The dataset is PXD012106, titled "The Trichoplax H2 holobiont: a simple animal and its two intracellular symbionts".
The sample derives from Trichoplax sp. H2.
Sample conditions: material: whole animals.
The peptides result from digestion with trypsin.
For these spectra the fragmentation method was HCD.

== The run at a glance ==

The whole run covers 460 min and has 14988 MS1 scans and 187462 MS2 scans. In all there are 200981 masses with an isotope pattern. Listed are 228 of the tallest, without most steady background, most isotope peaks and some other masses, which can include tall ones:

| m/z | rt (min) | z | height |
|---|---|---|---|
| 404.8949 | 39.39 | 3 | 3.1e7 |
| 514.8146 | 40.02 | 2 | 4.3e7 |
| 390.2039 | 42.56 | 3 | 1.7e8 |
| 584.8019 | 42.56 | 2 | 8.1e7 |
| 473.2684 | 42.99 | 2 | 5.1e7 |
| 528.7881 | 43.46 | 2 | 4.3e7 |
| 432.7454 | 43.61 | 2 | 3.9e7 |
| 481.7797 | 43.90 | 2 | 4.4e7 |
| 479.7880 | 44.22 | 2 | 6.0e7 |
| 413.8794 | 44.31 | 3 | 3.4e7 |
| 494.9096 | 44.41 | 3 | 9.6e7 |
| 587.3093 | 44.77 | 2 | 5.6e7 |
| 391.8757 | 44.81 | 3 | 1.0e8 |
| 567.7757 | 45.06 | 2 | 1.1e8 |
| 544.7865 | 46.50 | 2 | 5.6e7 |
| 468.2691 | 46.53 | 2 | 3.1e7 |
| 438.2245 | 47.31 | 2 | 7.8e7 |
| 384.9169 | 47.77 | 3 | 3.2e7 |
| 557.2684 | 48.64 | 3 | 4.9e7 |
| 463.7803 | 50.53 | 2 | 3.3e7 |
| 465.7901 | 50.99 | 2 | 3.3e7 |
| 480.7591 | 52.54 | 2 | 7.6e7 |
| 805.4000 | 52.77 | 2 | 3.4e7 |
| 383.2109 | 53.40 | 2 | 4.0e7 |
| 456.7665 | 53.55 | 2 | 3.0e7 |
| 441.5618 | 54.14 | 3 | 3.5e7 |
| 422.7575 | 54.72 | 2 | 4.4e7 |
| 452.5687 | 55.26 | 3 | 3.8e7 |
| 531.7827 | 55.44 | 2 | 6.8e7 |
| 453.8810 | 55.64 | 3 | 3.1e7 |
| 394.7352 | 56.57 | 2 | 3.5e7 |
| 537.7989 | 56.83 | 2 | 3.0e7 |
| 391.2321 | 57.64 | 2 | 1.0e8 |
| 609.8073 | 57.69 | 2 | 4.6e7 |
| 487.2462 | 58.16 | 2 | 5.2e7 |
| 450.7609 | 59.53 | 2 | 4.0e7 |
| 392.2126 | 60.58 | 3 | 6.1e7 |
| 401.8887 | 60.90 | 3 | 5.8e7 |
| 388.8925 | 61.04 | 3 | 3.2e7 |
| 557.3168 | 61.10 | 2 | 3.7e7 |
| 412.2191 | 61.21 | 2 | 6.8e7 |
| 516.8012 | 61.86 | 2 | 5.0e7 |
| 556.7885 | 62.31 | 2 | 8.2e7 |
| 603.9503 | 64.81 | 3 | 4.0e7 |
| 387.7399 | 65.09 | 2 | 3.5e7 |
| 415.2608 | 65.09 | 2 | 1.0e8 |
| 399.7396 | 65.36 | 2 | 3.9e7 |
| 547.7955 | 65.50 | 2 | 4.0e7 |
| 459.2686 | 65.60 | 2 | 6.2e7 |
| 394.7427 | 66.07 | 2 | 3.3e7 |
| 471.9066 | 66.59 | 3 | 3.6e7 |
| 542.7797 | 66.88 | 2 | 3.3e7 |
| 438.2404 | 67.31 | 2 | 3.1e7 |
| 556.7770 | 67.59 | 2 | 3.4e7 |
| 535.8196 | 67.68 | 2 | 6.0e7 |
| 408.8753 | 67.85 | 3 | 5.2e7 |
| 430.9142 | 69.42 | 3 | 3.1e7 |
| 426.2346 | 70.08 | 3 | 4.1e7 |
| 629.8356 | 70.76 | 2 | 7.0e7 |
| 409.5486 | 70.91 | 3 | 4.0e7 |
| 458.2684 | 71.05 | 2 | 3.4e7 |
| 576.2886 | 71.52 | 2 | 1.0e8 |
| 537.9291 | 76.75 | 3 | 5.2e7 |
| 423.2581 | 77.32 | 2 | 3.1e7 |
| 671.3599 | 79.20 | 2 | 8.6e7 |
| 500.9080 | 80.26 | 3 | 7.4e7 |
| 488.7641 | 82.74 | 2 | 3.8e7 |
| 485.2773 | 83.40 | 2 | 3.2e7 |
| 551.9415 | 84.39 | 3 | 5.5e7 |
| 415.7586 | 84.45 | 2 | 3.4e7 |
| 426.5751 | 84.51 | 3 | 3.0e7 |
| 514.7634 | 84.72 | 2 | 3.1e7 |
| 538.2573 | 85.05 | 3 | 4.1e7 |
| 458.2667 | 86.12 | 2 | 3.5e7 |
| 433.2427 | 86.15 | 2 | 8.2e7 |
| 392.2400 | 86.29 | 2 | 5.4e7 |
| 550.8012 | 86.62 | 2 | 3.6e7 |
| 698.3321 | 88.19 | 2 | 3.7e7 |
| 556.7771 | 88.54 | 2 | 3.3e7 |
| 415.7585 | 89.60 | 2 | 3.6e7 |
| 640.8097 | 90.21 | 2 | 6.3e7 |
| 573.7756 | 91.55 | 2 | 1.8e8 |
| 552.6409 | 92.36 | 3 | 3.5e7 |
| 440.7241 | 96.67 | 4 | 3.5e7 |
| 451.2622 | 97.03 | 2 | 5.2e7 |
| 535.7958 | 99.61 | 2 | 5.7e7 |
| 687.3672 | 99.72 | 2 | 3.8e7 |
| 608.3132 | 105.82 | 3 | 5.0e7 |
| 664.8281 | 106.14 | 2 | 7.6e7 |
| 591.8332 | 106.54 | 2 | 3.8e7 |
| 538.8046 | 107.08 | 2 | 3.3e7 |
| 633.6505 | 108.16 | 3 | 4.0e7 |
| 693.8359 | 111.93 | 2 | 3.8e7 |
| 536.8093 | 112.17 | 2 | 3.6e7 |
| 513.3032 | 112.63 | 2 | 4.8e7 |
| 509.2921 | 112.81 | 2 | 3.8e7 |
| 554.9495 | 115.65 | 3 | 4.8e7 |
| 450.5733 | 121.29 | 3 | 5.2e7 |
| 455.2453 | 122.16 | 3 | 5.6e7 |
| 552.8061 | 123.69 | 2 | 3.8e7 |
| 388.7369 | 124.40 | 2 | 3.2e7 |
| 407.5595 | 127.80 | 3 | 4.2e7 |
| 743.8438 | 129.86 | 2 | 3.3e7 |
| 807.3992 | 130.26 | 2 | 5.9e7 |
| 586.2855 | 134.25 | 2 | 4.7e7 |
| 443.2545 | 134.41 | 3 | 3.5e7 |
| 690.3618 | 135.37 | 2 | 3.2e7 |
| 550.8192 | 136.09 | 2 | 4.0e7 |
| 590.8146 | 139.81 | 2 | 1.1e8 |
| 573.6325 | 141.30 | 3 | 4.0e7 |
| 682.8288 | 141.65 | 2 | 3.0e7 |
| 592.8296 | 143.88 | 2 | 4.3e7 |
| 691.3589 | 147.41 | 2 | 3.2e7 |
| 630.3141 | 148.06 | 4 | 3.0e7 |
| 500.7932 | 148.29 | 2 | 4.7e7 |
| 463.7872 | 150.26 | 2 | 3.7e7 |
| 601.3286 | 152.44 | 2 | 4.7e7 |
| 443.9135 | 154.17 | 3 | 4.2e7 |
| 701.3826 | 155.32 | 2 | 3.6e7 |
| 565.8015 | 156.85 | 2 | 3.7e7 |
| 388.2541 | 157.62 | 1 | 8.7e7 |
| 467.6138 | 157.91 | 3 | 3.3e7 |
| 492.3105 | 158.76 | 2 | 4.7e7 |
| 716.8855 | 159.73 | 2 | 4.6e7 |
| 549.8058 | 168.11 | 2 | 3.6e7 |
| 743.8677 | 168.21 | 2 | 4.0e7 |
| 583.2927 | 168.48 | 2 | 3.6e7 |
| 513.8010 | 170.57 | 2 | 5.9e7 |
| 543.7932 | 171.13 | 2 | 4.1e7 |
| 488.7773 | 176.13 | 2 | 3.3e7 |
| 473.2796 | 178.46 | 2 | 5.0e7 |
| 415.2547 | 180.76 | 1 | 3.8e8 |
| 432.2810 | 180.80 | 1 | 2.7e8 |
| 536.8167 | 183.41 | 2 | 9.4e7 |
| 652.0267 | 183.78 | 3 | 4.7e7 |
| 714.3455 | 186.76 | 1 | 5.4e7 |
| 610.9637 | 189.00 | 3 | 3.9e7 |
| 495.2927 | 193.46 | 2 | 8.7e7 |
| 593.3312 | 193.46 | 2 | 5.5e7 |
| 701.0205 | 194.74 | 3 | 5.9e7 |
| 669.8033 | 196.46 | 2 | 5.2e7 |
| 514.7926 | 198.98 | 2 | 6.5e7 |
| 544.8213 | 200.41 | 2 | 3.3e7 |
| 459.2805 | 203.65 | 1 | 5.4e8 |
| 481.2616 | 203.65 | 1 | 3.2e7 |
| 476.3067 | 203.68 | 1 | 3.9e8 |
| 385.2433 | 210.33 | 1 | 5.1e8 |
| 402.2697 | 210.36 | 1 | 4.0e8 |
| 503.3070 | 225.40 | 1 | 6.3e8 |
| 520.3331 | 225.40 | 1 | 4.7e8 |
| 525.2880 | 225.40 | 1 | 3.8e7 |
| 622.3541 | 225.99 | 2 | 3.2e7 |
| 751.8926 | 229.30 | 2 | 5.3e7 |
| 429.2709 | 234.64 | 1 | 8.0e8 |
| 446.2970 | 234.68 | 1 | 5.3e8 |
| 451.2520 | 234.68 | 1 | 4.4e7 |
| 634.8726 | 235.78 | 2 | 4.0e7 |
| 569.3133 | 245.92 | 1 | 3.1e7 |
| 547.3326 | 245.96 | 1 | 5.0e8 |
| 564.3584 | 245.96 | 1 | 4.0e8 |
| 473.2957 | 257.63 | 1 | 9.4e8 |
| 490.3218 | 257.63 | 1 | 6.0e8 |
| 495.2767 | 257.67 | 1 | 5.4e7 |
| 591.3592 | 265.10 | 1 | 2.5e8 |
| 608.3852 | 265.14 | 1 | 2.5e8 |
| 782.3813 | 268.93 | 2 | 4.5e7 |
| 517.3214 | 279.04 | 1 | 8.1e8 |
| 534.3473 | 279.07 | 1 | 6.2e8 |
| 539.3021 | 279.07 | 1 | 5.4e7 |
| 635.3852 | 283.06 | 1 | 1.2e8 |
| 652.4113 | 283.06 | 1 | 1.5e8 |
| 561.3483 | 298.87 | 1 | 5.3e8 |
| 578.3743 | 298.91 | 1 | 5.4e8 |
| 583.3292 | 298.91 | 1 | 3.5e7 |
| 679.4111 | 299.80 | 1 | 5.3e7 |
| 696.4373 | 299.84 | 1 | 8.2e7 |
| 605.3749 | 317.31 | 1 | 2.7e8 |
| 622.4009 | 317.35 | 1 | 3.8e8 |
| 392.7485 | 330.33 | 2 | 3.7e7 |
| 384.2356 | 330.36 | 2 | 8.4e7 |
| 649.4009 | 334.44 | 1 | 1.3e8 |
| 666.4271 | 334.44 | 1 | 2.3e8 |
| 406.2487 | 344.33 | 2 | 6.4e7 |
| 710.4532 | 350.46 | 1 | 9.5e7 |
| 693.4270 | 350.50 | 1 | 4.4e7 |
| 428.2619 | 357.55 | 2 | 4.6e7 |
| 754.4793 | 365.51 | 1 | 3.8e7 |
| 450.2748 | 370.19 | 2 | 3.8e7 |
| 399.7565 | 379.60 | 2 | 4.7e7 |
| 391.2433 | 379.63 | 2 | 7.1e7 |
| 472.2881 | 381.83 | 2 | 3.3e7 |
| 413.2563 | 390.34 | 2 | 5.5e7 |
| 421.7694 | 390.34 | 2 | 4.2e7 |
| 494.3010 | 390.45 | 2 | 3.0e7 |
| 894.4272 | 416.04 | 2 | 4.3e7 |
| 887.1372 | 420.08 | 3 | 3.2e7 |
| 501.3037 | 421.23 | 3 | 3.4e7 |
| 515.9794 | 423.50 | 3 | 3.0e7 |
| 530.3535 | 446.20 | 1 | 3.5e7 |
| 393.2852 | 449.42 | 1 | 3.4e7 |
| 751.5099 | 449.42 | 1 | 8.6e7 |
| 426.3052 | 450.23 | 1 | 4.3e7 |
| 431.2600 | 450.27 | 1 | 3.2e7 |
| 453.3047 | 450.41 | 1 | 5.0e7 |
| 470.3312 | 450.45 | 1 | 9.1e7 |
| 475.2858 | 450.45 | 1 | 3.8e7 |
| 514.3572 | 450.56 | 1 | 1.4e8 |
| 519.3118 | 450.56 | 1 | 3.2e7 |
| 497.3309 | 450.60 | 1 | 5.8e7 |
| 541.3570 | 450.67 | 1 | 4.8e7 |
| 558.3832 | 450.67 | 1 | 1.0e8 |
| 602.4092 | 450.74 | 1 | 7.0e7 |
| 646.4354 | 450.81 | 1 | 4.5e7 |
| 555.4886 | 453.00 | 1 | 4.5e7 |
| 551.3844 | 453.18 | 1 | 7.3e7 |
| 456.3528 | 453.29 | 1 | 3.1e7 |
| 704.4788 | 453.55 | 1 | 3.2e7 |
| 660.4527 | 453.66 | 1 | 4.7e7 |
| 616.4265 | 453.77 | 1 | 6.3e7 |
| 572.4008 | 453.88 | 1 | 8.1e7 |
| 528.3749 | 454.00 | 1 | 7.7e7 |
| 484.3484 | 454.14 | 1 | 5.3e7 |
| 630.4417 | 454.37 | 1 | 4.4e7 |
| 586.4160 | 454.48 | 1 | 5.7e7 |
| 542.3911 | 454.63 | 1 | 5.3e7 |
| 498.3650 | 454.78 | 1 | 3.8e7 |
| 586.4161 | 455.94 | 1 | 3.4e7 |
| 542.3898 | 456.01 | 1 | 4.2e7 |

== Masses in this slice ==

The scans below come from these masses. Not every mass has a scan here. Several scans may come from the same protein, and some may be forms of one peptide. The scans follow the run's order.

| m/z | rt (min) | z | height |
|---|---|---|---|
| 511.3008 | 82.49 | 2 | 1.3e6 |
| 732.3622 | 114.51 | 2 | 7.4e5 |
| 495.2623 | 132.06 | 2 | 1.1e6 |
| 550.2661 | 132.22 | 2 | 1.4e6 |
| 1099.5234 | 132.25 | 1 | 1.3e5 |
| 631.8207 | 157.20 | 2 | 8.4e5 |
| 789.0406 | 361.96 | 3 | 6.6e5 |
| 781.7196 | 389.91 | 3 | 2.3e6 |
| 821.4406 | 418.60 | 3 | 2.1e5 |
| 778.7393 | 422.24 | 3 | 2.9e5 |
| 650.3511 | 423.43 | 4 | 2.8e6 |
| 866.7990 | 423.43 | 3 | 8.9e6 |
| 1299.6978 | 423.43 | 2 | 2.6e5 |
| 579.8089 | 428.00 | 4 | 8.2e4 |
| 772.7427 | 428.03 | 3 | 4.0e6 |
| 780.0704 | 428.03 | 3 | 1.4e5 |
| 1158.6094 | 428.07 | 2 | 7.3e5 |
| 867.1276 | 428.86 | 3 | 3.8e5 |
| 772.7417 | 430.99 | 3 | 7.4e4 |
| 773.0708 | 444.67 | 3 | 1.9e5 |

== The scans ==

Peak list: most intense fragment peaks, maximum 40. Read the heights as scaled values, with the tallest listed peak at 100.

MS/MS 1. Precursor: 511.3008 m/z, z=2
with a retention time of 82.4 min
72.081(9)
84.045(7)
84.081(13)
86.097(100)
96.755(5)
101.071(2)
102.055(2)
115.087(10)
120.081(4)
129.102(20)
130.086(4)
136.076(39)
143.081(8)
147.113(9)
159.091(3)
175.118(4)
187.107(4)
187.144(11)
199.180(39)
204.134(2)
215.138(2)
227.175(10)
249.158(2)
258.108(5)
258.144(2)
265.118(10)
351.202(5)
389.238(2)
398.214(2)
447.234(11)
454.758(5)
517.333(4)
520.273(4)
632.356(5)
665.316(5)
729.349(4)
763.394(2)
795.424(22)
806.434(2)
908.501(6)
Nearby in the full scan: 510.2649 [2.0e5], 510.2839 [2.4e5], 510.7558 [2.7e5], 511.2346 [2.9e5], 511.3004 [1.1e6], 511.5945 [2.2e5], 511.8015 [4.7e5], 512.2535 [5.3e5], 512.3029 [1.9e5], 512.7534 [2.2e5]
Sequence: ILYDKLEK, 0.99
Assigned peaks:
- Imm-E-H2O, 84.05
- Imm-K-NH3, 84.08
- Imm-L/I, 86.10
- Imm-E, 102.06
- y1-H2O, 129.10
- y1-NH3, 130.09
- Imm-Y, 136.08
- y1, 147.11
- a2, 199.18
- b2, 227.18
- y2-H2O, 258.14
- y3, 389.24
- y6++, 398.21
- y7++, 454.76
- y4, 517.33
- int. LYDK, 520.27
- y5, 632.36
- y6, 795.42
- y7, 908.50

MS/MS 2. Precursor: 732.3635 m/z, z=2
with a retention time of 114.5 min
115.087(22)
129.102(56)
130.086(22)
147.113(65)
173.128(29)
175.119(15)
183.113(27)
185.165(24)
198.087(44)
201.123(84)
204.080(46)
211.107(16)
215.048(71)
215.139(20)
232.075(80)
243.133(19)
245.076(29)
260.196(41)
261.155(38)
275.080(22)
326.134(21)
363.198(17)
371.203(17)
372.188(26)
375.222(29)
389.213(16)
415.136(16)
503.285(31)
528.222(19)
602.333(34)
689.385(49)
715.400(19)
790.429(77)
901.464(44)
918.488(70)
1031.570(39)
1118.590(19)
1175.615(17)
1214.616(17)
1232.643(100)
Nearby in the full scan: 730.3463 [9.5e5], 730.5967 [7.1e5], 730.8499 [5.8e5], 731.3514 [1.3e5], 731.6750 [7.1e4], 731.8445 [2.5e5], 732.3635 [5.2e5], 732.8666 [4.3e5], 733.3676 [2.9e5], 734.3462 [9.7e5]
Sequence: AC(cam)GGSIQTSVQDLK, 0.99
Assigned peaks:
- y1-H2O, 129.10
- y1-NH3, 130.09
- y1, 147.11
- int. SI-CO, 173.13
- int. SI-H2O, 183.11
- int. SI, 201.12
- a2, 204.08
- b2, 232.08
- y2, 260.20
- int. C(cam)GG, 275.08
- y3, 375.22
- b5-H2O, 415.14
- y4, 503.29
- b6-H2O, 528.22
- y6, 689.39
- y7, 790.43
- y8-NH3, 901.46
- y8, 918.49
- y9, 1031.57
- y10, 1118.59
- y11, 1175.62
- y12, 1232.64

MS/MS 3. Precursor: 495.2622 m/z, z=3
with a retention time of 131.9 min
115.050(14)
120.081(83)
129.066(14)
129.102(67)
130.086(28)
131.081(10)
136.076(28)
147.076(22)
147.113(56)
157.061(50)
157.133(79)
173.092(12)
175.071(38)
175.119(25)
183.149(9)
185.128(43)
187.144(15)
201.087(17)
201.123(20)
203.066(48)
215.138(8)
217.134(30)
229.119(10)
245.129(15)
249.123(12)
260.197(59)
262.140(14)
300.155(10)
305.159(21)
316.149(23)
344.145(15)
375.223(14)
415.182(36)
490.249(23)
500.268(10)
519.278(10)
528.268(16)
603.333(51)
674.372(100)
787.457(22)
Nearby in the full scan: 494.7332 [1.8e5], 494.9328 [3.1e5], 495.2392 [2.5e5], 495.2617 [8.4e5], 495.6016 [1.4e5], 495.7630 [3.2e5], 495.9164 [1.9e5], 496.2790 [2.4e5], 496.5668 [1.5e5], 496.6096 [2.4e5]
Sequence: not identified

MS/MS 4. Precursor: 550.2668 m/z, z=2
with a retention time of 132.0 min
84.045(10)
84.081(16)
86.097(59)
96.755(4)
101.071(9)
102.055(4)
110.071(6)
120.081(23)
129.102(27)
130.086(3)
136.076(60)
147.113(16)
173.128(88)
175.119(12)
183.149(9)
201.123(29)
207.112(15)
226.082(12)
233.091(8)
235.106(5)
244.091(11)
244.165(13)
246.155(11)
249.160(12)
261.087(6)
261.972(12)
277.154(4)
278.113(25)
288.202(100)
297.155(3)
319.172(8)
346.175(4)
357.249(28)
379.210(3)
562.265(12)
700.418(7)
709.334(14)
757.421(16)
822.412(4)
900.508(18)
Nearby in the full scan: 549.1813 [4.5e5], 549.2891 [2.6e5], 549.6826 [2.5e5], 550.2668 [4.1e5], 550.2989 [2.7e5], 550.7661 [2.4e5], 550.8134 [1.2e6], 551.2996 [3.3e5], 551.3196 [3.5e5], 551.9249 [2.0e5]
Sequence: YNIFTGC(cam)PK, 0.99
Assigned peaks:
- Imm-K-NH3, 84.08
- Imm-L/I, 86.10
- Imm-F, 120.08
- y1-H2O, 129.10
- y1-NH3, 130.09
- Imm-Y, 136.08
- y1, 147.11
- y2, 244.17
- b2-NH3, 261.09
- b2, 278.11
- y5, 562.27
- y6, 709.33
- y7, 822.41

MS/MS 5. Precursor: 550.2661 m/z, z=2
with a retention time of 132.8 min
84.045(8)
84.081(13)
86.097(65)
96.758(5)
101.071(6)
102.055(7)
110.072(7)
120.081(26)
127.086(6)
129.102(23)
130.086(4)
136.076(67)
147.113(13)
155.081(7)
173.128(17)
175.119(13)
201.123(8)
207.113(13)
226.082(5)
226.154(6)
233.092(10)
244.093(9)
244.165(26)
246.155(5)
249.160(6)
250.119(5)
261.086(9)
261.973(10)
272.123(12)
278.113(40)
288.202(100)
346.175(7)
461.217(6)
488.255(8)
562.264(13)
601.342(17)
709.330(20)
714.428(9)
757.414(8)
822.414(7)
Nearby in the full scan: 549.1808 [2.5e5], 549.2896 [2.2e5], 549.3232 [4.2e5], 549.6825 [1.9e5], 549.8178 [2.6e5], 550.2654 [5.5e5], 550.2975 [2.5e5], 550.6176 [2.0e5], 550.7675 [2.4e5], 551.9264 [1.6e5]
The same precursor as scan 4. The peaks in common include that scan's b2, y1, y2, y5, y6 and y7.
Sequence: YNIFTGC(cam)PK, 0.99
Assigned peaks:
- Imm-K-NH3, 84.08
- Imm-L/I, 86.10
- Imm-F, 120.08
- y1-H2O, 129.10
- y1-NH3, 130.09
- Imm-Y, 136.08
- y1, 147.11
- y2-H2O, 226.15
- y2, 244.17
- a2, 250.12
- b2-NH3, 261.09
- b2, 278.11
- y4, 461.22
- y5, 562.26
- y6, 709.33
- y7, 822.41

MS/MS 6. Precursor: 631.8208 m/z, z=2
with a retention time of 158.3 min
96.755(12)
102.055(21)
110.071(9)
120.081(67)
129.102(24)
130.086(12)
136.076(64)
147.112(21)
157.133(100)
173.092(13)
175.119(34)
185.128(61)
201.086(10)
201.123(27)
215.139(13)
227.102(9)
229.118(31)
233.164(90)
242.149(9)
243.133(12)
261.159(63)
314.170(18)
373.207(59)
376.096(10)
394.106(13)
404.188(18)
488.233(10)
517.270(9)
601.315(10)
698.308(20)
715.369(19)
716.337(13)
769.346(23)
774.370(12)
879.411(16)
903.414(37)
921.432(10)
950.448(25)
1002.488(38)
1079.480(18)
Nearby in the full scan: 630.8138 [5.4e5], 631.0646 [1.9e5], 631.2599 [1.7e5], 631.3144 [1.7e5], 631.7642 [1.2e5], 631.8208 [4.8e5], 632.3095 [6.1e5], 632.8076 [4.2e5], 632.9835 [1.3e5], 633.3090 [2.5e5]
Sequence: LFVEEQIGGDR, 0.99
Assigned peaks:
- Imm-E, 102.06
- Imm-F, 120.08
- y1, 175.12
- a2, 233.16
- b2, 261.16
- y4, 404.19
- y5, 517.27
- y7, 774.37
- y8, 903.41
- y9, 1002.49
Likely co-fragmented peptide: ALEAYDLDPEK [z=2] - y1 147.11, b2 185.13, b3 314.17, y3 373.21, y4 488.23, y5 601.32, y7 879.41, y8 950.45, y9 1079.48

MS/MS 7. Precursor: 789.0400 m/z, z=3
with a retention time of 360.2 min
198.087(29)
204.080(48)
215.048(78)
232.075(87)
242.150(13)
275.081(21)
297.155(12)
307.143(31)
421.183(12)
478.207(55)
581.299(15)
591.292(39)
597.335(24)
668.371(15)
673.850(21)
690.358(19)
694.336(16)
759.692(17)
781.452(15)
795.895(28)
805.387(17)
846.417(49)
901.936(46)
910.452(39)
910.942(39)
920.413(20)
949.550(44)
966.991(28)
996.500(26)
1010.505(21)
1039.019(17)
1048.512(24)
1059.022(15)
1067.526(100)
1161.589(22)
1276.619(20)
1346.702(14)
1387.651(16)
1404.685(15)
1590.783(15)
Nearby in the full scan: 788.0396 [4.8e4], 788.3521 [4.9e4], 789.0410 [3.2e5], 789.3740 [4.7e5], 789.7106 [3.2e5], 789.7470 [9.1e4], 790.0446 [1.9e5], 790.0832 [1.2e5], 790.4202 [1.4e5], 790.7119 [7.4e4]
Against scan 2, this peptide measures about 901.39 Da heavier. The peaks in common include that scan's b2. Shifted by that mass: that scan's y1 to 1048.51 (y9 here), y2 to 1161.59 (y10 here), y3 to 1276.62 (y11 here), y4 to 1404.69 (y12 here), y6 to 1590.78 (y14 here).
Sequence: AC(cam)GGSIQTSVQDLKDDVLGNC(cam)K, 0.99
Assigned peaks:
- a2, 204.08
- b2, 232.08
- int. IQ, 242.15
- int. NC(cam), 275.08
- y2, 307.14
- y3, 421.18
- y4, 478.21
- y10++, 581.30
- y5, 591.29
- y6, 690.36
- y12-NH3++, 694.34
- y14++, 795.90
- y7, 805.39
- y15++, 846.42
- y16-NH3++, 901.94
- y16++, 910.45
- y8, 920.41
- y17++, 966.99
- y18++, 1010.51
- y19++, 1039.02
- y9, 1048.51
- y20++, 1067.53
- y10, 1161.59
- y11, 1276.62
- y12-NH3, 1387.65
- y12, 1404.69
- y14, 1590.78

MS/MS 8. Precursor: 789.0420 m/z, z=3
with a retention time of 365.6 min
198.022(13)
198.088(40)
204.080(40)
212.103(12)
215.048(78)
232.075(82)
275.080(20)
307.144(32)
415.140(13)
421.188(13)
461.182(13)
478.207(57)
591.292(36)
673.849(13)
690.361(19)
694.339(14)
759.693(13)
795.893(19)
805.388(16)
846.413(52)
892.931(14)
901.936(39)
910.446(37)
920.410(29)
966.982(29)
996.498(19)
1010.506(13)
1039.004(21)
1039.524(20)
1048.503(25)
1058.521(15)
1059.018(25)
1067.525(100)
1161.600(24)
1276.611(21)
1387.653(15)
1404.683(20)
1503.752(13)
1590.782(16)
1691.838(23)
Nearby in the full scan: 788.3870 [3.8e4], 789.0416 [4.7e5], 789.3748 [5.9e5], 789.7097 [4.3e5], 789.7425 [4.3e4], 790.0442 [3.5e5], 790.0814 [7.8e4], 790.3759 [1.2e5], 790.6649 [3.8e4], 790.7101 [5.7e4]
Same precursor as scan 7, but 5 min later. Recurring here: that scan's y14, y14++, y15++, y16++, y17++, y18++, y19++ and y20++.
Sequence: AC(cam)GGSIQTSVQDLKDDVLGNC(cam)K, 0.99
Assigned peaks:
- a2, 204.08
- b2, 232.08
- int. NC(cam), 275.08
- y2, 307.14
- b5-H2O, 415.14
- y3, 421.19
- y4-NH3, 461.18
- y4, 478.21
- y5, 591.29
- y6, 690.36
- y12-NH3++, 694.34
- y14++, 795.89
- y7, 805.39
- y15++, 846.41
- y16-NH3++, 901.94
- y16++, 910.45
- y8, 920.41
- y17++, 966.98
- y18++, 1010.51
- y19++, 1039.00
- y9, 1048.50
- y20-H2O++, 1058.52
- y20-NH3++, 1059.02
- y20++, 1067.53
- y10, 1161.60
- y11, 1276.61
- y12-NH3, 1387.65
- y12, 1404.68
- y13, 1503.75
- y14, 1590.78
- y15, 1691.84

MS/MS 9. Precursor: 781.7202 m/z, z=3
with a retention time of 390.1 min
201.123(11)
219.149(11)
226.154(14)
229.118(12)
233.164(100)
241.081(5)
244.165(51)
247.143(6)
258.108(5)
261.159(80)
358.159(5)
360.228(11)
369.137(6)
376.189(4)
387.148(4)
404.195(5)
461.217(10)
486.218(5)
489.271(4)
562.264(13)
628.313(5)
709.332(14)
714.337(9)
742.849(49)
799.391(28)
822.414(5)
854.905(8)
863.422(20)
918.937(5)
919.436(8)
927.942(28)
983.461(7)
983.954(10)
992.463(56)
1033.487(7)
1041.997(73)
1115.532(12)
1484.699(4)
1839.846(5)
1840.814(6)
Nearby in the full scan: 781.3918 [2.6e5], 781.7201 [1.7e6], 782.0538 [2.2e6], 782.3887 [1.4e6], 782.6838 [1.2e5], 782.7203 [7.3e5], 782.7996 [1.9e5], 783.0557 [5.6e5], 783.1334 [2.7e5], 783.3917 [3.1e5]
Against scan 4, this peptide measures about 1243.62 Da heavier. The peaks in common include scan 4's y2, y5, y6 and y7.
Sequence: LFVEEQIGGDRYNIFTGC(cam)PK, 0.99
Assigned peaks:
- int. VE-CO, 201.12
- int. FV-CO, 219.15
- y2-H2O, 226.15
- int. VE, 229.12
- a2, 233.16
- y2, 244.17
- int. FV, 247.14
- int. EQ, 258.11
- b2, 261.16
- int. VEE, 358.16
- b3, 360.23
- int. EEQ-H2O, 369.14
- int. FVE, 376.19
- int. EEQ, 387.15
- y3, 404.20
- y4, 461.22
- int. VEEQ, 486.22
- b4, 489.27
- y5, 562.26
- y10++, 628.31
- y6, 709.33
- y12++, 714.34
- y13++, 742.85
- y14++, 799.39
- y7, 822.41
- y15-NH3++, 854.91
- y15++, 863.42
- y16-H2O++, 918.94
- y8-NH3, 919.44
- y16++, 927.94
- y17-H2O++, 983.46
- y17-NH3++, 983.95
- y17++, 992.46
- y18-NH3++, 1033.49
- y18++, 1042.00
- y19++, 1115.53
- y13, 1484.70

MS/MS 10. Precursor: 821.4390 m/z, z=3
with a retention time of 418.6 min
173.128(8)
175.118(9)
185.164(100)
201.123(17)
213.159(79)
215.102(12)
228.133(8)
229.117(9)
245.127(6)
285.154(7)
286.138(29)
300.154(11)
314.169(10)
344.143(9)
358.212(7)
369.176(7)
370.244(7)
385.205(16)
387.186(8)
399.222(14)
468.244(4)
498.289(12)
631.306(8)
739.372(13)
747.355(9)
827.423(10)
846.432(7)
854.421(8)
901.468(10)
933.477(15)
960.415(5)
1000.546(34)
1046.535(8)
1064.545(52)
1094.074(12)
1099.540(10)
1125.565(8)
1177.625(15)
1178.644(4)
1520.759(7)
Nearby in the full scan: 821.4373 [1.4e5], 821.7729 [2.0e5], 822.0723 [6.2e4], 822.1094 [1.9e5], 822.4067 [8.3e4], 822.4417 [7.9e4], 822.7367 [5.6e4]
Sequence: IVVDAVTMLDDLLPLDM(ox)IGM(ox)KK, 0.90
Assigned peaks:
- int. VT-CO, 173.13
- a2, 185.16
- int. VT, 201.12
- b2, 213.16
- int. VD, 215.10
- int. LD, 229.12
- int. VDA, 286.14
- int. VVD, 314.17
- int. LDD, 344.14
- int. VVDA, 385.21
- int. DAVT, 387.19
- b5, 498.29
- y6, 739.37
- y7, 854.42
- y16-CH4SO++, 901.47
- y16++, 933.48
- y9-CH4SO, 1000.55
- y9-H2O, 1046.54
- y9, 1064.55
- y20++, 1125.57
- y10, 1177.63
- y13, 1520.76
Likely co-fragmented peptide: GIGGIFFDDLDTLGSQGTFEFVK [z=3] - b3 228.13, b4 285.15, y7 827.42, y10 1099.54

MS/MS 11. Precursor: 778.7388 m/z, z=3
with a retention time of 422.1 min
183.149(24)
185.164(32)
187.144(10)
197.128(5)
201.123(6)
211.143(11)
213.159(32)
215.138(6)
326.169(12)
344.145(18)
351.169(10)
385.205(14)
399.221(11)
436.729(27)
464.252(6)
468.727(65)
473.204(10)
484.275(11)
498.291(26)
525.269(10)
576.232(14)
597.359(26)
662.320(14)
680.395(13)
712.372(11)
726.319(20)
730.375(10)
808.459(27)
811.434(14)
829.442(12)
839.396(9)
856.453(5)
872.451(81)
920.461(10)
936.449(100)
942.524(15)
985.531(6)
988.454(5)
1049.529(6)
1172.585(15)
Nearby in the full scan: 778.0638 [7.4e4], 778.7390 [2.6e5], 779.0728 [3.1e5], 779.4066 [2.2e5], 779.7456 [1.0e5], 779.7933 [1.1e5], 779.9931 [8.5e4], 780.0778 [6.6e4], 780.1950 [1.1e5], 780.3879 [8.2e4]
Compared with scan 10, the neutral mass is about 128.10 Da lighter. The peaks in common include scan 10's b2 and b5. Moved by the same mass: scan 10's y7 to 726.32 (y6 here), y9 to 936.45 (y8 here), y10 to 1049.53 (y9 here).
Sequence: IVVDAVTMLDDLLPLDM(ox)IGM(ox)K, 0.99
Assigned peaks:
- int. LP-CO, 183.15
- a2, 185.16
- int. VT, 201.12
- int. LP, 211.14
- b2, 213.16
- int. PLD, 326.17
- int. LDD, 344.15
- y3, 351.17
- int. VVDA, 385.21
- y8-CH4SO++, 436.73
- y4, 464.25
- y8++, 468.73
- int. PLDM(ox), 473.20
- b5, 498.29
- y9++, 525.27
- b6, 597.36
- b7-H2O, 680.40
- y6, 726.32
- b8-H2O, 811.43
- b8, 829.44
- y7, 839.40
- y8-CH4SO, 872.45
- y8, 936.45
- b9, 942.52
- y9-CH4SO, 985.53
- y9, 1049.53
- b11, 1172.59

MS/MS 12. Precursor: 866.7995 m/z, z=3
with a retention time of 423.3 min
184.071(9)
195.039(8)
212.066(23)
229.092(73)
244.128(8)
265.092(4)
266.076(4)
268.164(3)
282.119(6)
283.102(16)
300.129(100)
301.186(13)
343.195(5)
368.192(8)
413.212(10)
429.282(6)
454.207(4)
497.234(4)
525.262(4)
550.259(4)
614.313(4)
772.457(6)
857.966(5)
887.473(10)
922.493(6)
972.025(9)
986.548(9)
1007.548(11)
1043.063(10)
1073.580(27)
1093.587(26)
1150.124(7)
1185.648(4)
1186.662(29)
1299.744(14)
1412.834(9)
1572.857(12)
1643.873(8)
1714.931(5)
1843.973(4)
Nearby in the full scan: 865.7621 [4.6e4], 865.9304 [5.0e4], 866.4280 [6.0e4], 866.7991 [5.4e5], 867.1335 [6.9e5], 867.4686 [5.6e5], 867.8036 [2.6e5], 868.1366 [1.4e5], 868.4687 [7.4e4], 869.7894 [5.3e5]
Sequence: NNAITAAVEAAC(cam)LILSVDETIKGPK, 0.99
Assigned peaks:
- b2-NH3, 212.07
- b2, 229.09
- int. TAA, 244.13
- b3-H2O, 282.12
- b3-NH3, 283.10
- b3, 300.13
- y3, 301.19
- int. TAAV, 343.20
- b4, 413.21
- y4, 429.28
- b5-NH3, 497.23
- y7, 772.46
- y16++, 857.97
- y8, 887.47
- y17++, 922.49
- y18++, 972.03
- y9, 986.55
- y19++, 1007.55
- y20++, 1043.06
- y10, 1073.58
- y21++, 1093.59
- y22++, 1150.12
- y23++, 1185.65
- y11, 1186.66
- y12, 1299.74
- y13, 1412.83
- y14, 1572.86
- y16, 1714.93
- y17, 1843.97

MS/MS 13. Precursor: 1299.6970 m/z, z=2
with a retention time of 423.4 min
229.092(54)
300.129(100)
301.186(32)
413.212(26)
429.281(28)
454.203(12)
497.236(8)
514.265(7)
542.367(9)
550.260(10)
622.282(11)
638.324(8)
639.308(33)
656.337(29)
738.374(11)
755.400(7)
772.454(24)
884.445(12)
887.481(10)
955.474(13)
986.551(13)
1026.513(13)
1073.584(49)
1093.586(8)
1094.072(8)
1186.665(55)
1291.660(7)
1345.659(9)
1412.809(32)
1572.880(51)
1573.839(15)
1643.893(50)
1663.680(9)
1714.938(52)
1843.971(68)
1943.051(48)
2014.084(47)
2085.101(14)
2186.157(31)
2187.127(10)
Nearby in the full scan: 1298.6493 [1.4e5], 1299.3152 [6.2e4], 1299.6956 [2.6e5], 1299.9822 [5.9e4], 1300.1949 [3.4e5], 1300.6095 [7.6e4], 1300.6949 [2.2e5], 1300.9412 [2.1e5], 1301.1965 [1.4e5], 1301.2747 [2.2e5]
Same neutral mass as scan 12, in a different charge state and at about the same time. The peaks in common include scan 12's y9, y10, y11, y13, y14, y16, y17 and y21++.
Sequence: NNAITAAVEAAC(cam)LILSVDETIKGPK, 0.99
Assigned peaks:
- b2, 229.09
- b3, 300.13
- y3, 301.19
- b4, 413.21
- y4, 429.28
- b5-NH3, 497.24
- b5, 514.27
- y5, 542.37
- b7-H2O, 638.32
- b7-NH3, 639.31
- b7, 656.34
- b8-NH3, 738.37
- b8, 755.40
- y7, 772.45
- b9, 884.45
- y8, 887.48
- b10, 955.47
- y9, 986.55
- b11, 1026.51
- y10, 1073.58
- y21++, 1093.59
- y11, 1186.67
- y13, 1412.81
- y14, 1572.88
- y15, 1643.89
- y16, 1714.94
- y17, 1843.97
- y18, 1943.05
- y19, 2014.08
- y20, 2085.10
- y21, 2186.16

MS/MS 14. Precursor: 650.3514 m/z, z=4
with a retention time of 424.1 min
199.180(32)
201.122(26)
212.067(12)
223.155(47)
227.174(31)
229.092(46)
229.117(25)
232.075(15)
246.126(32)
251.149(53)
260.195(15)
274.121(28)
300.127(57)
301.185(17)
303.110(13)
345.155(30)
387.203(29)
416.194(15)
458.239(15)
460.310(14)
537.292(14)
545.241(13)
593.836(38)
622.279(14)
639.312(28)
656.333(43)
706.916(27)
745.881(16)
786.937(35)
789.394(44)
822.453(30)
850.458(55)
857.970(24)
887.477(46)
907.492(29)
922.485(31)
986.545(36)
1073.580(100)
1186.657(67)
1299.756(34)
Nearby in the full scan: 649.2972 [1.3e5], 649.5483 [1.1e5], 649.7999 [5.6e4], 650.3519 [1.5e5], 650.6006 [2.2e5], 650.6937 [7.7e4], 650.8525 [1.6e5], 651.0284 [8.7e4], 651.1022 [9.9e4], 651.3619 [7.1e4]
The same neutral mass as scan 12, at another charge. Shared peaks include that scan's y3, y8, y9, y10, y11, y12, y16++ and y17++.
Sequence: NNAITAAVEAAC(cam)LILSVDETIKGPK, 0.99
Assigned peaks:
- int. LI-CO, 199.18
- int. LS, 201.12
- b2-NH3, 212.07
- int. LI, 227.17
- b2, 229.09
- int. VE, 229.12
- int. AC(cam), 232.08
- int. C(cam)L-CO, 246.13
- int. C(cam)L, 274.12
- b3, 300.13
- y3, 301.19
- int. AAC(cam), 303.11
- int. AC(cam)L, 345.16
- int. C(cam)LI, 387.20
- int. AAC(cam)L, 416.19
- int. AC(cam)LI, 458.24
- y10++, 537.29
- y11++, 593.84
- b7-NH3, 639.31
- b7, 656.33
- y13++, 706.92
- y14++, 786.94
- y15++, 822.45
- y16++, 857.97
- y8, 887.48
- y17++, 922.49
- y9, 986.55
- y10, 1073.58
- y11, 1186.66
- y12, 1299.76

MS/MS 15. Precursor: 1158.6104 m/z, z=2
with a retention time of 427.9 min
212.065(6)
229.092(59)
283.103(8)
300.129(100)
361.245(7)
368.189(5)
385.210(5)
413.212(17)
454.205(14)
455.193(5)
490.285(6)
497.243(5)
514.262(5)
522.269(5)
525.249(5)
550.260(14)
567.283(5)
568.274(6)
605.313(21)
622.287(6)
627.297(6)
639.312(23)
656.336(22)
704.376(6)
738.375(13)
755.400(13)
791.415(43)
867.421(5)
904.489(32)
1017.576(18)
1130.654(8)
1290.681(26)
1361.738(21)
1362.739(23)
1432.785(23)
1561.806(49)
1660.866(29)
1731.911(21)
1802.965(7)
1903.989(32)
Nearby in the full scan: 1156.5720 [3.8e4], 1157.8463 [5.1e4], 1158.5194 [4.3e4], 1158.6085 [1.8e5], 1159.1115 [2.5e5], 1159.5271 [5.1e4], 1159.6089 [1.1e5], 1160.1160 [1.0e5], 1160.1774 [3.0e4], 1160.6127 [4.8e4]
Against scan 14, the neutral mass is about 282.17 Da lighter. The peaks in common include that scan's b2, b3 and b7. Moved by the same mass: that scan's y8 to 605.31 (y5 here), y9 to 704.38 (y6 here), y10 to 791.42 (y7 here), y11 to 904.49 (y8 here), y12 to 1017.58 (y9 here).
Sequence: NNAITAAVEAAC(cam)LILSVDETIK, 0.99
Assigned peaks:
- b2-NH3, 212.07
- b2, 229.09
- b3-NH3, 283.10
- b3, 300.13
- y3, 361.25
- b4, 413.21
- y4, 490.29
- b5-NH3, 497.24
- b5, 514.26
- b6-H2O, 567.28
- b6-NH3, 568.27
- y5, 605.31
- b7-NH3, 639.31
- b7, 656.34
- y6, 704.38
- b8-NH3, 738.38
- b8, 755.40
- y7, 791.42
- b9-NH3, 867.42
- y8, 904.49
- y9, 1017.58
- y10, 1130.65
- y11, 1290.68
- y12, 1361.74
- y12 iso1, 1362.74
- y13, 1432.79
- y14, 1561.81
- y15, 1660.87
- y16, 1731.91
- y17, 1802.97
- y18, 1903.99

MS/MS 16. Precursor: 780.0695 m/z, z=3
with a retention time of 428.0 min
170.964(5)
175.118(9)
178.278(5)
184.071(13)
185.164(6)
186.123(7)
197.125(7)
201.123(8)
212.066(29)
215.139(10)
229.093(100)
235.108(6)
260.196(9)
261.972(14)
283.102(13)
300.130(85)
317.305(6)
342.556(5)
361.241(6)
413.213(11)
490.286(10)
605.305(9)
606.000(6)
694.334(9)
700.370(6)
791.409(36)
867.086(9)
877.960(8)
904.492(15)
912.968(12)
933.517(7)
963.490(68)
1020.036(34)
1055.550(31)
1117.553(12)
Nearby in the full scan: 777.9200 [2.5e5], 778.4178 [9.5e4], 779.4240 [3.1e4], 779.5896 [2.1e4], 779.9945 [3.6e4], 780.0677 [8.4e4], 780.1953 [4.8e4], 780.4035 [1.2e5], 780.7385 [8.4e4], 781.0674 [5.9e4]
Sequence: NNAITAAVEAAC(cam)LILSVDETIK and a sodium ion in place of a proton (+21.982 Da), position not fixed by the fragments, 0.40
Assigned peaks:
- int. IT-H2O, 197.13
- int. LS, 201.12
- b2-NH3, 212.07
- int. IT, 215.14
- b2, 229.09
- y2, 260.20
- b3-NH3, 283.10
- b3, 300.13
- y3, 361.24
- b4, 413.21
- y4, 490.29
- y5, 605.31
- y7, 791.41
- y8, 904.49
- y17++, 912.97
- y18++, 963.49
- y19++, 1020.04
- y20++, 1055.55

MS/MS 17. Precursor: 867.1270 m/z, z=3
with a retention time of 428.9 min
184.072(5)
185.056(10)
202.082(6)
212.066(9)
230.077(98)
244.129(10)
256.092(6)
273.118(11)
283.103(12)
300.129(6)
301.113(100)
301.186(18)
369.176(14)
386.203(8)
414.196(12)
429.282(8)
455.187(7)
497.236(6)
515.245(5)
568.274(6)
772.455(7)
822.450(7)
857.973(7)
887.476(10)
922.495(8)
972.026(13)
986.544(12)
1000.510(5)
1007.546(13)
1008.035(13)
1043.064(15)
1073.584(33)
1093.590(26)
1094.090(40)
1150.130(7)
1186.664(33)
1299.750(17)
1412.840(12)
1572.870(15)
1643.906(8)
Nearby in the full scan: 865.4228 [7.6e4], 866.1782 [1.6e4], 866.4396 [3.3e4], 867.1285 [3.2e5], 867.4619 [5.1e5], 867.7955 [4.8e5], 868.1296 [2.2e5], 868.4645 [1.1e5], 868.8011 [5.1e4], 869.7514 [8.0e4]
Compared with scan 13, the neutral mass is about 0.98 Da heavier. The peaks in common include that scan's y8, y9, y10, y11, y13, y14, y15 and y21++. Shifted by that mass: scan 13's b2 to 230.08, b3 to 301.11, b4 to 414.20, b5 to 515.25.
Sequence: N(deam)NAITAAVEAAC(cam)LILSVDETIKGPK, 0.65; else NN(deam)AITAAVEAAC(cam)LILSVDETIKGPK, 0.30
The fragments leave the site open.
Assigned peaks, taking the likeliest candidate:
- a2, 202.08
- b2-H2O, 212.07
- b2, 230.08
- int. TAA, 244.13
- a3, 273.12
- b3-H2O, 283.10
- b3, 301.11
- y3, 301.19
- a4, 386.20
- b4, 414.20
- y4, 429.28
- b5-H2O, 497.24
- b5, 515.25
- b6-H2O, 568.27
- y7, 772.46
- y15++, 822.45
- y16++, 857.97
- y8, 887.48
- y17++, 922.50
- y18++, 972.03
- y9, 986.54
- y19++, 1007.55
- y20++, 1043.06
- y10, 1073.58
- y21++, 1093.59
- y21++ iso1, 1094.09
- y22++, 1150.13
- y11, 1186.66
- y12, 1299.75
- y13, 1412.84
- y14, 1572.87
- y15, 1643.91

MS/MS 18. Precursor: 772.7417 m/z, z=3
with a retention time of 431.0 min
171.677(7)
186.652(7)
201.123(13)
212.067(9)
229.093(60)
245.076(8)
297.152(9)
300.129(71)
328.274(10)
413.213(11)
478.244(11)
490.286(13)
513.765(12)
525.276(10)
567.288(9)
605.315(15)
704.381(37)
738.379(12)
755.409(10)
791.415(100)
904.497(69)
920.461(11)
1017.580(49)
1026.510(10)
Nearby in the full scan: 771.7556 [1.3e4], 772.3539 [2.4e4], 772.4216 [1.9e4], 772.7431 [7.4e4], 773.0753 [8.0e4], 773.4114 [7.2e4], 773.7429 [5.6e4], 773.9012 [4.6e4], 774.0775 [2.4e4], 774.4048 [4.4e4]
Same neutral mass as scan 15, in a different charge state, but 3 min later. The peaks in common include that scan's b4, b8, y4, y5, y6, y7, y8 and y9.
Sequence: NNAITAAVEAAC(cam)LILSVDETIK, 0.99
Assigned peaks:
- int. LS, 201.12
- b2-NH3, 212.07
- b2, 229.09
- int. DE, 245.08
- b3, 300.13
- b4, 413.21
- y4, 490.29
- b6-H2O, 567.29
- y5, 605.32
- y6, 704.38
- b8-NH3, 738.38
- b8, 755.41
- y7, 791.42
- y8, 904.50
- y9, 1017.58
- b11, 1026.51

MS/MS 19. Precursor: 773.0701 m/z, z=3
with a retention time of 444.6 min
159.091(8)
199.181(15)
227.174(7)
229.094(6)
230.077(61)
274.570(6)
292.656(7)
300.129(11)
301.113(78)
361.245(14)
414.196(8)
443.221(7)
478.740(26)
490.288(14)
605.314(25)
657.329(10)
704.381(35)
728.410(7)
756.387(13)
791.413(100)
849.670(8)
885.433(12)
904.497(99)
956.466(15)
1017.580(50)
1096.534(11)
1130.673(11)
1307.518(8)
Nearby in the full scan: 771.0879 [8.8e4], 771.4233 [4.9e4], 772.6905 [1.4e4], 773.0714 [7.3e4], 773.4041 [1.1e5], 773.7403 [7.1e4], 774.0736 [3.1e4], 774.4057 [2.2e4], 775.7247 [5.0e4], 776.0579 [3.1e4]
Against scan 15, this peptide measures about 0.98 Da heavier. Recurring here: that scan's y3, y4, y5, y6, y7, y8, y9 and y10. Moved by the same mass: scan 15's b2 to 230.08, b3 to 301.11, b4 to 414.20, b8 to 756.39.
Sequence: N(deam)NAITAAVEAAC(cam)LILSVDETIK, 0.65; else NN(deam)AITAAVEAAC(cam)LILSVDETIK, 0.35
The fragments leave the site open.
Assigned peaks, taking the likeliest candidate:
- int. LI-CO, 199.18
- int. LI, 227.17
- b2, 230.08
- b3, 301.11
- y3, 361.25
- b4, 414.20
- y4, 490.29
- y5, 605.31
- y6, 704.38
- b8, 756.39
- y7, 791.41
- b9, 885.43
- y8, 904.50
- b10, 956.47
- y9, 1017.58
- y10, 1130.67

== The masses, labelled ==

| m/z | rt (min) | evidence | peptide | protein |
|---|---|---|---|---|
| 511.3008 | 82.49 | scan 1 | ILYDKLEK | T-complex protein 1 subunit eta (B3SBX6) |
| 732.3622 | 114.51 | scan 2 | AC(cam)GGSIQTSVQDLK | T-complex protein 1 subunit eta (B3SBX6) |
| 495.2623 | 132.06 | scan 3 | unassigned | - |
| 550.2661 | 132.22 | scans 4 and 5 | YNIFTGC(cam)PK | T-complex protein 1 subunit eta (B3SBX6) |
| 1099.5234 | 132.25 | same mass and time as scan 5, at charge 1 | YNIFTGC(cam)PK | T-complex protein 1 subunit eta (B3SBX6) |
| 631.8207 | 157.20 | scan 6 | LFVEEQIGGDR | T-complex protein 1 subunit eta (B3SBX6) |
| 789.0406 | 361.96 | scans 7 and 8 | AC(cam)GGSIQTSVQDLKDDVLGNC(cam)K | T-complex protein 1 subunit eta (B3SBX6) |
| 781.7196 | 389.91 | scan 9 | LFVEEQIGGDRYNIFTGC(cam)PK | T-complex protein 1 subunit eta (B3SBX6) |
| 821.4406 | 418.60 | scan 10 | IVVDAVTMLDDLLPLDM(ox)IGM(ox)KK | T-complex protein 1 subunit eta (B3SBX6) |
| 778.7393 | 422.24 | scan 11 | IVVDAVTMLDDLLPLDM(ox)IGM(ox)K | T-complex protein 1 subunit eta (B3SBX6) |
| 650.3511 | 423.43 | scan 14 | NNAITAAVEAAC(cam)LILSVDETIKGPK | T-complex protein 1 subunit eta (B3SBX6) |
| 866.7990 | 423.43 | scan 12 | NNAITAAVEAAC(cam)LILSVDETIKGPK | T-complex protein 1 subunit eta (B3SBX6) |
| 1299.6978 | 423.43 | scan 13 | NNAITAAVEAAC(cam)LILSVDETIKGPK | T-complex protein 1 subunit eta (B3SBX6) |
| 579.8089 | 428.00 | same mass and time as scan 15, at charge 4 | NNAITAAVEAAC(cam)LILSVDETIK | T-complex protein 1 subunit eta (B3SBX6) |
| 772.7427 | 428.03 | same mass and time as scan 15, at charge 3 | NNAITAAVEAAC(cam)LILSVDETIK | T-complex protein 1 subunit eta (B3SBX6) |
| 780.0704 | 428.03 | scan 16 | NNAITAAVEAAC(cam)LILSVDETIK + a sodium ion in place of a proton (+21.982 Da) (site open) (only a guess) | T-complex protein 1 subunit eta (B3SBX6), if the peptide is right |
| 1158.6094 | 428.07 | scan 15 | NNAITAAVEAAC(cam)LILSVDETIK | T-complex protein 1 subunit eta (B3SBX6) |
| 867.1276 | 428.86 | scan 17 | N(deam)NAITAAVEAAC(cam)LILSVDETIKGPK (site uncertain) | T-complex protein 1 subunit eta (B3SBX6) |
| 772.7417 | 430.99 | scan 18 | NNAITAAVEAAC(cam)LILSVDETIK | T-complex protein 1 subunit eta (B3SBX6) |
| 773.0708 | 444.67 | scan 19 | N(deam)NAITAAVEAAC(cam)LILSVDETIK (site uncertain) | T-complex protein 1 subunit eta (B3SBX6) |

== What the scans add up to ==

- Scans 1, 2, 4, 5, 6, 7, 8, 9, 10, 11, 12, 13, 14, 15, 17, 18 and 19: 10 peptides of T-complex protein 1 subunit eta (TRIADDRAFT_51102, B3SBX6, Trichoplax adhaerens). These scans cover residues 182-203, 277-284, 329-370 and 504-528 of its 555 residues. Scan 16 may belong here too.